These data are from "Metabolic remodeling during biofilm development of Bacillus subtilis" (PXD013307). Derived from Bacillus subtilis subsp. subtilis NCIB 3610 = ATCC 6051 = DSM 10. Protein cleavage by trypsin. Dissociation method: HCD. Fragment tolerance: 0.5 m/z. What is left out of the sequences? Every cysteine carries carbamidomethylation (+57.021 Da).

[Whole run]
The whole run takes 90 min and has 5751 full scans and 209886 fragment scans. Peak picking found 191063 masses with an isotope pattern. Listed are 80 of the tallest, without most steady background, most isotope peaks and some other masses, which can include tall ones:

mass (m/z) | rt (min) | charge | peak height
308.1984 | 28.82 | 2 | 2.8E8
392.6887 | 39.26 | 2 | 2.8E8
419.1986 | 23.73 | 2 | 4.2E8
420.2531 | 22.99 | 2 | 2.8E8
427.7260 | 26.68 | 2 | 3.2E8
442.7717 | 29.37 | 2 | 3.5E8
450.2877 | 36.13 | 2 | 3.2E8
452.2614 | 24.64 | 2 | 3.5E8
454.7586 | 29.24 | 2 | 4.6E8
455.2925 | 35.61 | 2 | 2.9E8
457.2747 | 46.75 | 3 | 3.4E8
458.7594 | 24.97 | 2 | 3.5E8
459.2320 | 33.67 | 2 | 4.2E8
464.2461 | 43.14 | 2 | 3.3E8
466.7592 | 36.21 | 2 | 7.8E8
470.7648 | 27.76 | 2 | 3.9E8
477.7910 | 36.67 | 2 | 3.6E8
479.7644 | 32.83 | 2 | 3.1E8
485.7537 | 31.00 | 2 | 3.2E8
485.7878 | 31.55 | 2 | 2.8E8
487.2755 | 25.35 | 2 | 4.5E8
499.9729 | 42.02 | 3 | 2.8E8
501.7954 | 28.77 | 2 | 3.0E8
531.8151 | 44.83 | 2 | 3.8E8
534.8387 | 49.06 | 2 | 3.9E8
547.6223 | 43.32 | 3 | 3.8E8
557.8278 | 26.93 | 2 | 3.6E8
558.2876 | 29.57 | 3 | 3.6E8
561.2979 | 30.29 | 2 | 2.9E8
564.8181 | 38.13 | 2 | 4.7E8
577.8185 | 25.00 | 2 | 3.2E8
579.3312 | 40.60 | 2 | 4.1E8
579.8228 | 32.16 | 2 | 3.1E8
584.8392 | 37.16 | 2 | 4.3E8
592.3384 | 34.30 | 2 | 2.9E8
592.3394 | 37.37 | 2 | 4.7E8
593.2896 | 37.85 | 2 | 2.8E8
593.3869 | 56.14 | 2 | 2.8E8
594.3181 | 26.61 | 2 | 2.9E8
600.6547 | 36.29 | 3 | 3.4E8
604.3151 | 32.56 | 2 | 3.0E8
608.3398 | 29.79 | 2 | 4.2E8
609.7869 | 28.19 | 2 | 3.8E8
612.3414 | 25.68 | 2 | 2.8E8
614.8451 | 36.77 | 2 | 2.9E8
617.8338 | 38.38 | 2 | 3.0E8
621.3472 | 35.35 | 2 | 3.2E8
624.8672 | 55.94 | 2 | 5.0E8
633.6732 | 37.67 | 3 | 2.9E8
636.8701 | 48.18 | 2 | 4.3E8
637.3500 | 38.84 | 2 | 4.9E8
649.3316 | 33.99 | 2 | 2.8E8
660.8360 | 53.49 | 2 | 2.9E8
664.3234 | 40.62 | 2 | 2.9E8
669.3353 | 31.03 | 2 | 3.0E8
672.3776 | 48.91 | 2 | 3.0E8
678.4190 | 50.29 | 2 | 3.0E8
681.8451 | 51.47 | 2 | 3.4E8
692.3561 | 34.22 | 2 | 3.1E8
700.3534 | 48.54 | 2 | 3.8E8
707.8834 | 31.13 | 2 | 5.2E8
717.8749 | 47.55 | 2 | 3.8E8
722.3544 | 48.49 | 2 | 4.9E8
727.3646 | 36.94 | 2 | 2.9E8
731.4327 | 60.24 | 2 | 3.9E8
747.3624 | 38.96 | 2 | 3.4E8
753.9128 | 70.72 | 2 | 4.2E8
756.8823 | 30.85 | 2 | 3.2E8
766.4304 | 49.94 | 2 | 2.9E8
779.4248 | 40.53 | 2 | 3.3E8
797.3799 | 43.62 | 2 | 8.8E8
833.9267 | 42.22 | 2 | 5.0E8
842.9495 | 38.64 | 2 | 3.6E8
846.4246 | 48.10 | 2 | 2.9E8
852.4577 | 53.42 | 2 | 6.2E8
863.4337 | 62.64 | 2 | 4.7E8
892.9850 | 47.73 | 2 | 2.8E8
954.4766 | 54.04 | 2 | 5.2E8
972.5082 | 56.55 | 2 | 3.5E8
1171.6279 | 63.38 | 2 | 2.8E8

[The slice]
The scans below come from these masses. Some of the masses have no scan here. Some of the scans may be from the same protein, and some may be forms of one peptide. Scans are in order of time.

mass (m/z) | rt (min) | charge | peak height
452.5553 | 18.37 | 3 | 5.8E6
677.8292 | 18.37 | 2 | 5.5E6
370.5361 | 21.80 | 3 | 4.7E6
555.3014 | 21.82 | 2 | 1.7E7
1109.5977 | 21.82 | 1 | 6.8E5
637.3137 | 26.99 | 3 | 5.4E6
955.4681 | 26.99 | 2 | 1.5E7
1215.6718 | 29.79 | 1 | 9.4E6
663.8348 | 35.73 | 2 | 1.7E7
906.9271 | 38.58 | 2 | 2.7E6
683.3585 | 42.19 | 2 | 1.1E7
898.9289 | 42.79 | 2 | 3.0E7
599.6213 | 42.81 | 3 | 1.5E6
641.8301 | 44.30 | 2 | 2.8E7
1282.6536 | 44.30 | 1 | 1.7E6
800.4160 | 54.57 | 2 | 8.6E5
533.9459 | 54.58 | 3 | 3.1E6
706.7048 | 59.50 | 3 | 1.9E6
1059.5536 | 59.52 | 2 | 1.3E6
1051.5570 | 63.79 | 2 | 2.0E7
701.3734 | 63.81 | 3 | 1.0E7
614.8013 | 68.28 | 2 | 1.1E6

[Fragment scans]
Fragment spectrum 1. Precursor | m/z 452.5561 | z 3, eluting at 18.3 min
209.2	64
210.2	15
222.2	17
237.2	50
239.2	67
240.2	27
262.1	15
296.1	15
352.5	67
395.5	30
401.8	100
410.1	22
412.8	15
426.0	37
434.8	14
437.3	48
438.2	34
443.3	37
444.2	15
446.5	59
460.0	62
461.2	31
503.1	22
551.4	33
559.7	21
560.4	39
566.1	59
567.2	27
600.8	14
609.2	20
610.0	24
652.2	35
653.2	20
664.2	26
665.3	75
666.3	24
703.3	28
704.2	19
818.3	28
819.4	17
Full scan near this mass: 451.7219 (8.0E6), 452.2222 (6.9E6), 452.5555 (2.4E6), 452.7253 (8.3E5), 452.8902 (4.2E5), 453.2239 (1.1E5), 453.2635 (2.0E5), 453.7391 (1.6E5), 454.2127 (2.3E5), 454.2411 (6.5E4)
Hits:
1) HVNSVDHEYVR selected as M+1 (99%)
Source protein: Uncharacterized ABC transporter extracellular-binding protein YurO (yurO, O32156)
Fragment matches:
209.2 a2
237.2 b2
352.5 y5^2
395.5 b7^2
410.1 y6^2 or a4
437.3 y3
446.5 precursor-H2O^3
460.0 b8^2
503.1 y8^2
559.7 y9^2
566.1 y4
567.2 y4 M+1
609.2 y10^2
652.2 b6
653.2 b6 M+1
703.3 y5
818.3 y6
819.4 y6 M+1

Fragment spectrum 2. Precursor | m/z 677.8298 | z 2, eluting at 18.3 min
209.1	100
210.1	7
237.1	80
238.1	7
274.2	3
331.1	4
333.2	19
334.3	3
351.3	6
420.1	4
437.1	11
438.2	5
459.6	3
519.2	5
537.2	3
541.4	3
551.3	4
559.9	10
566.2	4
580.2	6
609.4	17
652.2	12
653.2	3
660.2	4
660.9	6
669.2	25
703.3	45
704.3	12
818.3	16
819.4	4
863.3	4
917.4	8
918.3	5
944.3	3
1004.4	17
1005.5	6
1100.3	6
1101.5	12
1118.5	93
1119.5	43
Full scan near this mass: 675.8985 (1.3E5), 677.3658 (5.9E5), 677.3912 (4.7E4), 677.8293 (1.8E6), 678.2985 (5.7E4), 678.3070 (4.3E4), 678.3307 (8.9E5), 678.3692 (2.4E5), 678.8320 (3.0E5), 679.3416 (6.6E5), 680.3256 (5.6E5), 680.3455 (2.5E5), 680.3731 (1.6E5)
Hits:
1) HVNSVDHEYVR (99%)
Source protein: Uncharacterized ABC transporter extracellular-binding protein YurO (yurO, O32156)
Fragment matches:
209.1 a2
237.1 b2
274.2 y2
333.2 b3-H2O
437.1 y3
519.2 b5-H2O
537.2 b5
559.9 y9^2
566.2 y4
609.4 y10^2
652.2 b6
653.2 b6 M+1
703.3 y5
704.3 y5 M+1
818.3 y6
819.4 y6 M+1
917.4 y7
918.3 b8
1004.4 y8
1005.5 y8 M+1
1101.5 y9-NH3
1118.5 y9
1119.5 y9 M+1

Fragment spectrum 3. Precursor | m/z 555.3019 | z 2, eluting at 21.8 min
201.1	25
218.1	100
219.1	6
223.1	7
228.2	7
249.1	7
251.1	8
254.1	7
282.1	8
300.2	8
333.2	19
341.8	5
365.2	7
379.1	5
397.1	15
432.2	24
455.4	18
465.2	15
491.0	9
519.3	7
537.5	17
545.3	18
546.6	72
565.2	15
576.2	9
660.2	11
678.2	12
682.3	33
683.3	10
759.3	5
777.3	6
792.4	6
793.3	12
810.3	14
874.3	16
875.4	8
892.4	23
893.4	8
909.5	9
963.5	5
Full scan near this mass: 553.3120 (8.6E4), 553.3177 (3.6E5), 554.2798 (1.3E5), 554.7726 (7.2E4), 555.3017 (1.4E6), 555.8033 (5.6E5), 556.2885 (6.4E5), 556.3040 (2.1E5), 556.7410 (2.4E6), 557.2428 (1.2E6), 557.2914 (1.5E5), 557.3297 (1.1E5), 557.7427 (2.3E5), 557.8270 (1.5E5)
Hits:
1) EAVQHIVDAK (99%)
Source protein: Uncharacterized ABC transporter extracellular-binding protein YurO (yurO, O32156)
Fragment matches:
201.1 b2
218.1 y2
282.1 b3-H2O
300.2 b3
333.2 y3
341.8 y6^2
432.2 y4
455.4 y8^2
491.0 y9^2
545.3 y5
546.6 precursor-H2O^2
565.2 b5
660.2 b6-H2O
678.2 b6
682.3 y6
683.3 y6 M+1
759.3 b7-H2O
777.3 b7
792.4 y7-H2O
793.3 y7-NH3
810.3 y7
874.3 b8-H2O
892.4 b8
893.4 b8 M+1
909.5 y8

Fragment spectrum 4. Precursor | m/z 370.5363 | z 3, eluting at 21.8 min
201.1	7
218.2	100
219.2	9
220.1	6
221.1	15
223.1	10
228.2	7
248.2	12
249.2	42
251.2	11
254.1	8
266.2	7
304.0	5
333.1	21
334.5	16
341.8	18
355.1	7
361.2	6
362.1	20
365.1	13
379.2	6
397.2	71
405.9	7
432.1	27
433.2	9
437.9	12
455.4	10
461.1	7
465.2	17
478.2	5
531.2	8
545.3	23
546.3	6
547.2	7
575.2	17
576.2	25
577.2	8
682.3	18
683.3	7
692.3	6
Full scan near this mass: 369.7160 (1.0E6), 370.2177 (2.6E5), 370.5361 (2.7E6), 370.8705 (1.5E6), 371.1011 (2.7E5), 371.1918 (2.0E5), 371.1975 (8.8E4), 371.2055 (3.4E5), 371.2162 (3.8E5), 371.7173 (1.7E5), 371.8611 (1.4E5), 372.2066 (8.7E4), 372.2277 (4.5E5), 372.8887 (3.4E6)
Same neutral mass as scan 3, in a different charge state and at about the same time. Recurring here: scan 3's y2, y3, y4, y5, y6, y6^2 and y8^2.
Hits:
1) EAVQHIVDAK (99%)
Source protein: Uncharacterized ABC transporter extracellular-binding protein YurO (yurO, O32156)
Fragment matches:
218.2 y2
333.1 y3
341.8 y6^2
397.2 y7-H2O^2 or y7-NH3^2
405.9 y7^2
432.1 y4
433.2 y4 M+1
437.9 b8-H2O^2
455.4 y8^2
545.3 y5
546.3 y5 M+1
547.2 b5-H2O
682.3 y6
683.3 y6 M+1

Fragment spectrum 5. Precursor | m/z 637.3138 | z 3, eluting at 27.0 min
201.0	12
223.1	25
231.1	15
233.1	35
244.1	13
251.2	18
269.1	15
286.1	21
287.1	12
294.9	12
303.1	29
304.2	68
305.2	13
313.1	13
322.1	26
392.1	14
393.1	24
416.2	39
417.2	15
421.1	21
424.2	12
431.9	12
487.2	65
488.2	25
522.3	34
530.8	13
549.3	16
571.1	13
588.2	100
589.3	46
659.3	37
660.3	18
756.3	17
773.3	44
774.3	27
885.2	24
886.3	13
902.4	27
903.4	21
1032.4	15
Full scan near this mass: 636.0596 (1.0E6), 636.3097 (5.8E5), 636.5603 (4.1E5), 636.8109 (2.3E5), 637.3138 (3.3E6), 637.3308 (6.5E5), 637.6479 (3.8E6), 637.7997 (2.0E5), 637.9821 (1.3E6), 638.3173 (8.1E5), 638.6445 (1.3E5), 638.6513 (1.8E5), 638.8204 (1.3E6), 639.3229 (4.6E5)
Hits:
1) YSAVQGTATEENATAIQR (99%)
Source protein: Uncharacterized ABC transporter extracellular-binding protein YurO (yurO, O32156)
Fragment matches:
223.1 a2
244.1 y4^2
251.2 b2
286.1 y2-NH3
303.1 y2
322.1 b3
416.2 y3
417.2 y3 M+1
421.1 b4
487.2 y4
488.2 y4 M+1
549.3 b5
588.2 y5
589.3 y5 M+1
659.3 y6
660.3 y6 M+1
773.3 y7
774.3 y7 M+1
902.4 y8

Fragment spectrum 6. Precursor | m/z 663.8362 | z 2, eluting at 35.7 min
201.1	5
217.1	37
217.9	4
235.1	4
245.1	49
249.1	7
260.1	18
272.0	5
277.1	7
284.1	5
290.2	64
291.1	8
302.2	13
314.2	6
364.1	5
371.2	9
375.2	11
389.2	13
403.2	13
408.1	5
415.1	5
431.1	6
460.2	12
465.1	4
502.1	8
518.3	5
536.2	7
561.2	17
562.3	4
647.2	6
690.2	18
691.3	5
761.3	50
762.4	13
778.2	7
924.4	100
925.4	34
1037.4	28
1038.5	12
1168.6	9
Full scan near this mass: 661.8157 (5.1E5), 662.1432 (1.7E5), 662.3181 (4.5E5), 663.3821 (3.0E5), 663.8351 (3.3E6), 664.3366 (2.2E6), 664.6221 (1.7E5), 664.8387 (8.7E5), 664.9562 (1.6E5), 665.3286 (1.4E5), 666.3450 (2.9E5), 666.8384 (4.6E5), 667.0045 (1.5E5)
Hits:
1) SAMIYAETAEIK (50%)
2) SAMIYAETAELK (50%)
These differ only by I and L, which have the same mass.
Source protein: Uncharacterized ABC transporter extracellular-binding protein YurO (yurO, O32156)
Fragment matches (top candidate):
260.1 y2
272.0 b3-H2O
290.2 b3
371.2 y3-H2O
375.2 a4
389.2 y3
403.2 b4
460.2 y4
561.2 y5
562.3 y5 M+1
690.2 y6
691.3 y6 M+1
761.3 y7
762.4 y7 M+1
924.4 y8
925.4 y8 M+1
1037.4 y9
1038.5 y9 M+1
1168.6 y10

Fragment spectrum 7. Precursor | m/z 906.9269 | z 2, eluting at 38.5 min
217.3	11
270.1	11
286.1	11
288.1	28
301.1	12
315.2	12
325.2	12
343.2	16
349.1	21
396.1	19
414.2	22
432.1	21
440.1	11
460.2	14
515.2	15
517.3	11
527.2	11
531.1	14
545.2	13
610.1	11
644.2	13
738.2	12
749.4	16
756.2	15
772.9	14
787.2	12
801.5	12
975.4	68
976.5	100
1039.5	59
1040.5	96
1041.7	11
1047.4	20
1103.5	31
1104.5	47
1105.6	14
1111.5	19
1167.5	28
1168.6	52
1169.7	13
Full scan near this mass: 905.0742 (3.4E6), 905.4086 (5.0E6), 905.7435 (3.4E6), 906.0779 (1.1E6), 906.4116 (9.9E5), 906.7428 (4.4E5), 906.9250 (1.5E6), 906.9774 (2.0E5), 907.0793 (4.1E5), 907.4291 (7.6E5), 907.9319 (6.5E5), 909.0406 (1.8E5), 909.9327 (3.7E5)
Hits:
1) GSSEALTGAPEGFM[+15.9949]ISSR (90%)
Source protein: Uncharacterized ABC transporter extracellular-binding protein YurO (yurO, O32156)
Fragment matches:
349.1 y3
414.2 b5-H2O
432.1 b5
517.3 a6
527.2 b6-H2O
545.2 b6
738.2 y6-H2O
756.2 y6
1039.5 y9
1167.5 y11

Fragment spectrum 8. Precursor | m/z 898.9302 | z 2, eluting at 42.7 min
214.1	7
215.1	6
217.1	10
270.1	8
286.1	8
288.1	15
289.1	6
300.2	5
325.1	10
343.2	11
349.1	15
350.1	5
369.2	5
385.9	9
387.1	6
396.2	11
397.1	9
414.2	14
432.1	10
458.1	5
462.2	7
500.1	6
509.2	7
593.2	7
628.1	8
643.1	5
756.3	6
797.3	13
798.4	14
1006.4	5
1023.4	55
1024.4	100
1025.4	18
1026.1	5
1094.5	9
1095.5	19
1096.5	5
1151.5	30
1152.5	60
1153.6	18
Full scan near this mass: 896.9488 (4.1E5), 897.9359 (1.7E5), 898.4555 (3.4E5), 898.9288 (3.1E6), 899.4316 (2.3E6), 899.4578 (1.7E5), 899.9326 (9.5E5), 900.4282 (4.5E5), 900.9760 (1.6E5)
Relative to scan 7, the neutral mass is about 15.99 Da lighter. Shared peaks include that scan's b5 and y3. Moved by the same mass: that scan's y9 to 1023.4, y11 to 1151.5.
Hits:
1) GSSEALTGAPEGFMISSR (90%)
Source protein: Uncharacterized ABC transporter extracellular-binding protein YurO (yurO, O32156)
Fragment matches:
214.1 b3-H2O
343.2 b4-H2O
349.1 y3
350.1 y3 M+1
414.2 b5-H2O
432.1 b5
462.2 y4
593.2 y5
628.1 b7-H2O
756.3 b9-H2O
797.3 y7
1006.4 y9-NH3
1023.4 y9
1094.5 y10
1151.5 y11

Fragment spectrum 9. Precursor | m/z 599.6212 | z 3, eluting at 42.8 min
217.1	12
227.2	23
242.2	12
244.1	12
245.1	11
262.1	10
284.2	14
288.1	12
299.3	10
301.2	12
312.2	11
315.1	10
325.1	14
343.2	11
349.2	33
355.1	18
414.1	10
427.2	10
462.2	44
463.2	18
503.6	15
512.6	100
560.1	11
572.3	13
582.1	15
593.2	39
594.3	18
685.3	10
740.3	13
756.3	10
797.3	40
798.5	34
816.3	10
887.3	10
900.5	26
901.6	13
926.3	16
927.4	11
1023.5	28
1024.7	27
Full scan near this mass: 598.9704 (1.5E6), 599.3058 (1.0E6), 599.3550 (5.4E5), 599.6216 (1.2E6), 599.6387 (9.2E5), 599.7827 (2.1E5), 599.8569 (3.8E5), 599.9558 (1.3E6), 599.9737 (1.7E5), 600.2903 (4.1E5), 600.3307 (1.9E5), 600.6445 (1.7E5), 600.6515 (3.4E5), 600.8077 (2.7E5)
The same neutral mass as scan 8, in a different charge state and at about the same time. Shared peaks include scan 8's y3, y4, y5, y7 and y9.
Hits:
1) GSSEALTGAPEGFMISSR (90%)
Source protein: Uncharacterized ABC transporter extracellular-binding protein YurO (yurO, O32156)
Fragment matches:
244.1 y2-H2O
262.1 y2
349.2 y3
414.1 b5-H2O
427.2 b10-H2O^2
462.2 y4
463.2 y4 M+1
512.6 y9^2
593.2 y5
594.3 y5 M+1
685.3 b8-H2O
740.3 y6
756.3 b9-H2O
797.3 y7
926.3 y8
927.4 y8 M+1
1023.5 y9

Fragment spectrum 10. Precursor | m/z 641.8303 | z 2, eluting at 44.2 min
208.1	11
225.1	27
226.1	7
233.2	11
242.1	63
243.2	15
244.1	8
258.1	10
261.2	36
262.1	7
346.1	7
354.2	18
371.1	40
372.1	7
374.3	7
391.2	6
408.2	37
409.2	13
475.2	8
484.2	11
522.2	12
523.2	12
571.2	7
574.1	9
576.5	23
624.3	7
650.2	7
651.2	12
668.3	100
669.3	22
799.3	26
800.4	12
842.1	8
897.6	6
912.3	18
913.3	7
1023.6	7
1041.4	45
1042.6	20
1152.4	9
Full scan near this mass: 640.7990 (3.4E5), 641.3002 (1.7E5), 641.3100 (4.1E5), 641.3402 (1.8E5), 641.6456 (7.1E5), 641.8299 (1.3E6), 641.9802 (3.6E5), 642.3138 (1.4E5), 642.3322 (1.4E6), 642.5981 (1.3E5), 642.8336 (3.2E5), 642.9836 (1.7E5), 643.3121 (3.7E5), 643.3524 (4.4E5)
Hits:
1) LQELMPYFNK (99%)
Source protein: Uncharacterized ABC transporter extracellular-binding protein YurO (yurO, O32156)
Fragment matches:
225.1 b2-NH3
242.1 b2
261.2 y2
354.2 b3-NH3
371.1 b3
372.1 b3 M+1
391.2 y3-NH3
408.2 y3
409.2 y3 M+1
484.2 b4
571.2 y4
576.5 y9-H2O^2
650.2 y5-H2O
668.3 y5
669.3 y5 M+1
799.3 y6
800.4 y6 M+1
912.3 y7
913.3 y7 M+1
1023.6 y8-H2O
1041.4 y8
1042.6 y8 M+1
1152.4 y9-NH3

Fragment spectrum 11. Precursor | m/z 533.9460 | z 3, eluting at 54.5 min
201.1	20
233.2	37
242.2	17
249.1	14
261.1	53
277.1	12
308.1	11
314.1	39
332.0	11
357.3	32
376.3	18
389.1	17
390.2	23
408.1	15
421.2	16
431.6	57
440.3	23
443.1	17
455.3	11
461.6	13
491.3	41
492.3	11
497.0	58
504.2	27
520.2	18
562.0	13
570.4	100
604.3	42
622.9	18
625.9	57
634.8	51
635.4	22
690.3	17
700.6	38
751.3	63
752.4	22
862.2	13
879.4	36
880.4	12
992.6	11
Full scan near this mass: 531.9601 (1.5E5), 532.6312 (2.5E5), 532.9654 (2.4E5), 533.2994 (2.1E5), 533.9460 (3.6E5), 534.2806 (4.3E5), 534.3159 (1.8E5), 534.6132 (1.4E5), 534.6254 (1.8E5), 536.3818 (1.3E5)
Hits:
1) EAMEFLQFLTSKR (99%)
Source protein: Uncharacterized ABC transporter extracellular-binding protein YurO (yurO, O32156)
Fragment matches:
201.1 b2
314.1 b3-H2O
332.0 b3 or y8^3
376.3 y6^2
390.2 y3
440.3 y7^2
443.1 b4-H2O
491.3 y4
492.3 y4 M+1
497.0 y8^2
570.4 y9^2
604.3 y5
634.8 y10^2
700.6 y11^2
751.3 y6
752.4 y6 M+1
879.4 y7
880.4 y7 M+1
992.6 y8

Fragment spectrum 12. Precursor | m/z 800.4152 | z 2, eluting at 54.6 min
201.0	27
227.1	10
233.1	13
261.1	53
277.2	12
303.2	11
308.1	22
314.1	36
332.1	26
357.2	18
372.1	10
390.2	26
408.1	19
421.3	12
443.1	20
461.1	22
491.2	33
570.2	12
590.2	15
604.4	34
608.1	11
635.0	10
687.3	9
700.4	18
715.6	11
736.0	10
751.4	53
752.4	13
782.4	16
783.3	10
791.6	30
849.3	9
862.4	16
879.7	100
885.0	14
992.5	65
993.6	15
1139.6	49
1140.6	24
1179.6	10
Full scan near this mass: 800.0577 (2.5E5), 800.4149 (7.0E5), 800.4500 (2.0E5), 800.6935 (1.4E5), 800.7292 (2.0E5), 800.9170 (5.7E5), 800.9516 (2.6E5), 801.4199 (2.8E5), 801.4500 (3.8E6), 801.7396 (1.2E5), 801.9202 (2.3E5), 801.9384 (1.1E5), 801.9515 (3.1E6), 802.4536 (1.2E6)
Same neutral mass as scan 11, in a different charge state and at about the same time. Recurring here: scan 11's y4, y5, y6, y7, y8, y9^2, y10^2 and y11^2.
Hits:
1) EAMEFLQFLTSKR (99%)
Source protein: Uncharacterized ABC transporter extracellular-binding protein YurO (yurO, O32156)
Fragment matches:
201.0 b2
303.2 y2
314.1 b3-H2O
332.1 b3
372.1 y3-H2O
390.2 y3
443.1 b4-H2O
461.1 b4
491.2 y4
570.2 y9^2
590.2 b5-H2O
604.4 y5
608.1 b5
635.0 y10^2
700.4 y11^2
736.0 y12^2
751.4 y6
752.4 y6 M+1
791.6 precursor-H2O^2
849.3 b7
862.4 y7-NH3
879.7 y7
992.5 y8
993.6 y8 M+1
1139.6 y9
1140.6 y9 M+1

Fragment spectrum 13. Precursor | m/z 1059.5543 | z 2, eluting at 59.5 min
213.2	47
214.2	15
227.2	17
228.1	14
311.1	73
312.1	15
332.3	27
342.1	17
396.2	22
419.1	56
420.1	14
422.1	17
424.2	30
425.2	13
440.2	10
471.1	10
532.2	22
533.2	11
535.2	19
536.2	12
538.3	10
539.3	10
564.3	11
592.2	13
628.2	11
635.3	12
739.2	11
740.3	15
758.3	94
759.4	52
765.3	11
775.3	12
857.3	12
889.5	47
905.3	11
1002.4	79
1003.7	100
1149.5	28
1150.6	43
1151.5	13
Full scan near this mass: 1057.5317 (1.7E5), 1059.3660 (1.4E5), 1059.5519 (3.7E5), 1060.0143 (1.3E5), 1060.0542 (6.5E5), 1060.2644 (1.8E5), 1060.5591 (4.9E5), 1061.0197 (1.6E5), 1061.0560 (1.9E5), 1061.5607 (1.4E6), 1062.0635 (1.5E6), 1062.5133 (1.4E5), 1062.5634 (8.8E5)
Hits:
1) LVEPVNLGM[+15.9949]FPFPEISGQK (99%)
Source protein: Uncharacterized ABC transporter extracellular-binding protein YurO (yurO, O32156)
Fragment matches:
213.2 b2
332.3 y3
342.1 b3
419.1 y4
420.1 y4 M+1
532.2 y5
538.3 b5
635.3 b6-NH3
740.3 y7-H2O
758.3 y7
759.4 y7 M+1
765.3 b7
905.3 y8
1002.4 y9
1149.5 y10

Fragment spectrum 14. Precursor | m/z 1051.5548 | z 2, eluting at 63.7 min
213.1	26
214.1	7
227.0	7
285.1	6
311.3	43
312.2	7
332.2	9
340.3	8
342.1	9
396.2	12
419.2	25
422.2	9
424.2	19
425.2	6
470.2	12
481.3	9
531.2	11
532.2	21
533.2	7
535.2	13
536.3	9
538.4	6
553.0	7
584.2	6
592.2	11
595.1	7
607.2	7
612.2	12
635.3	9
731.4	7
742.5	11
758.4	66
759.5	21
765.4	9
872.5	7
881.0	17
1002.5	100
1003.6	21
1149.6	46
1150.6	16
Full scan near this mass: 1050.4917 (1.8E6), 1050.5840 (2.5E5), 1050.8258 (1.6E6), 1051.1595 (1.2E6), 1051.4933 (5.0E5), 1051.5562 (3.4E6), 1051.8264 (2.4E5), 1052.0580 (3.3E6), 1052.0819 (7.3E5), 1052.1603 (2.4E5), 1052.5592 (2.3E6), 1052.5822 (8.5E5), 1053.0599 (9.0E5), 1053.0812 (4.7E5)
Relative to scan 13, this peptide measures about 16.00 Da lighter. Recurring here: scan 13's b5, b7, y3, y4, y5, y7, y9 and y10.
Hits:
1) LVEPVNLGMFPFPEISGQK (99%)
Source protein: Uncharacterized ABC transporter extracellular-binding protein YurO (yurO, O32156)
Fragment matches:
213.1 b2
332.2 y3
342.1 b3
419.2 y4
422.2 b4-NH3
532.2 y5
533.2 y5 M+1
538.4 b5
635.3 b6-NH3
758.4 y7
759.5 y7 M+1
765.4 b7
881.0 y16^2
1002.5 y9
1003.6 y9 M+1
1149.6 y10
1150.6 y10 M+1

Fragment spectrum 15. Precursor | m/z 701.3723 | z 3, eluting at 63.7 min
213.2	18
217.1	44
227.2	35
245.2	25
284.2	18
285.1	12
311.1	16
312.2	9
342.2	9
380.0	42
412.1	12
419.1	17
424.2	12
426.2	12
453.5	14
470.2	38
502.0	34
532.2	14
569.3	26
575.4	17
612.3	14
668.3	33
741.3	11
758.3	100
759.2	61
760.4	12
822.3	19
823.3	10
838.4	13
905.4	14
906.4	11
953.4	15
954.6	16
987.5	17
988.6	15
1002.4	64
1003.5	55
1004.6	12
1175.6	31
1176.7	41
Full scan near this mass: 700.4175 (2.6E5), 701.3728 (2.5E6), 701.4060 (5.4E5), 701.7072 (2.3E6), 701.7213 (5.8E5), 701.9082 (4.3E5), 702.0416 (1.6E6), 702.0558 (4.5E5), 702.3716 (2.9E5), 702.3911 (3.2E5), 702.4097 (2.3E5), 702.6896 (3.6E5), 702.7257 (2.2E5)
The same neutral mass as scan 14, at another charge and at about the same time. Recurring here: scan 14's b2, b3, y4, y5, y7 and y9.
Hits:
1) LVEPVNLGMFPFPEISGQK (99%)
Source protein: Uncharacterized ABC transporter extracellular-binding protein YurO (yurO, O32156)
Fragment matches:
213.2 b2
342.2 b3
380.0 y7^2
419.1 y4
502.0 y9^2
532.2 y5
575.4 y10^2
741.3 y7-NH3
758.3 y7
759.2 y7 M+1
822.3 b8
823.3 b8 M+1
905.4 y8
953.4 b9
1002.4 y9

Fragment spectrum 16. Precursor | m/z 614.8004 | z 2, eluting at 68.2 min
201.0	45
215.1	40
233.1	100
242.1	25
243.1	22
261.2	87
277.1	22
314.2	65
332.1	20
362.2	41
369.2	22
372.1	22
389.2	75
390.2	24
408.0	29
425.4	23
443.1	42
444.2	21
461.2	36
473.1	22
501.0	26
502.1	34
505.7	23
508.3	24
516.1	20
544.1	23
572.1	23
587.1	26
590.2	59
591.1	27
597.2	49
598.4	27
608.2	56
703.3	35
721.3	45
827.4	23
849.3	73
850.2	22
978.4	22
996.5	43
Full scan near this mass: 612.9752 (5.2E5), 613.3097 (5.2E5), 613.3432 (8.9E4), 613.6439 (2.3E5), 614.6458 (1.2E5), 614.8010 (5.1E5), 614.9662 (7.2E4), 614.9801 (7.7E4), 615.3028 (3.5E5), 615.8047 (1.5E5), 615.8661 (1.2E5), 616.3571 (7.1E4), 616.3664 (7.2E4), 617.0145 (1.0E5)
Relative to scan 12, the neutral mass is about 371.23 Da lighter. The peaks in common include scan 12's b2, b3, b4, b5 and b7. Shifted by that mass: that scan's y5 to 233.1 (y2 here), y7 to 508.3 (y4 here).
Hits:
1) EAMEFLQFLT (99%)
Source protein: Uncharacterized ABC transporter extracellular-binding protein YurO (yurO, O32156)
Fragment matches:
201.0 b2
215.1 y2-H2O
233.1 y2
314.2 b3-H2O
332.1 b3
443.1 b4-H2O
461.2 b4
508.3 y4
590.2 b5-H2O
591.1 b5-H2O M+1
608.2 b5
703.3 b6-H2O
721.3 b6
849.3 b7
850.2 b7 M+1
978.4 b8-H2O
996.5 b8

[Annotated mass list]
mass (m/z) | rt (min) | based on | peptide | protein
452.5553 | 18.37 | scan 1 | HVNSVDHEYVR selected as M+1 | yurO
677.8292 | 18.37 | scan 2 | HVNSVDHEYVR | yurO
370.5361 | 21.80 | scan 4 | EAVQHIVDAK | yurO
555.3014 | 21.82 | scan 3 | EAVQHIVDAK | yurO
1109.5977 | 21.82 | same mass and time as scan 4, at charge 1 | EAVQHIVDAK | yurO
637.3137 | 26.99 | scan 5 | YSAVQGTATEENATAIQR | yurO
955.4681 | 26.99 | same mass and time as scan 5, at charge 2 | YSAVQGTATEENATAIQR | yurO
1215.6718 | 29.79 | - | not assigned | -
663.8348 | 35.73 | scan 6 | SAMIYAETAEIK (I or L uncertain) | yurO
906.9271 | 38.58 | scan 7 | GSSEALTGAPEGFM[+15.9949]ISSR | yurO
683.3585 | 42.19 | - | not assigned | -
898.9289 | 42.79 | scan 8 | GSSEALTGAPEGFMISSR | yurO
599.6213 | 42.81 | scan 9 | GSSEALTGAPEGFMISSR | yurO
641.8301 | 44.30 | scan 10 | LQELMPYFNK | yurO
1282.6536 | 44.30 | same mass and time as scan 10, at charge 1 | LQELMPYFNK | yurO
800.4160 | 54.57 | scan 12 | EAMEFLQFLTSKR | yurO
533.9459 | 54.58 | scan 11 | EAMEFLQFLTSKR | yurO
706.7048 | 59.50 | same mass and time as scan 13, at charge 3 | LVEPVNLGM[+15.9949]FPFPEISGQK | yurO
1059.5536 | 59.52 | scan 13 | LVEPVNLGM[+15.9949]FPFPEISGQK | yurO
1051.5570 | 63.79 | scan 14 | LVEPVNLGMFPFPEISGQK | yurO
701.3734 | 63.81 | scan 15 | LVEPVNLGMFPFPEISGQK | yurO
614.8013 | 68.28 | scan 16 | EAMEFLQFLT | yurO

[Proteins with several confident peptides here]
- Scans 1, 2, 3, 4, 5, 6, 7, 8, 9, 10, 11, 12, 13, 14, 15 and 16: 9 peptides of Uncharacterized ABC transporter extracellular-binding protein YurO (yurO, O32156). These scans cover residues 238-258, 266-314, 320-332 and 344-371 of its 422 residues.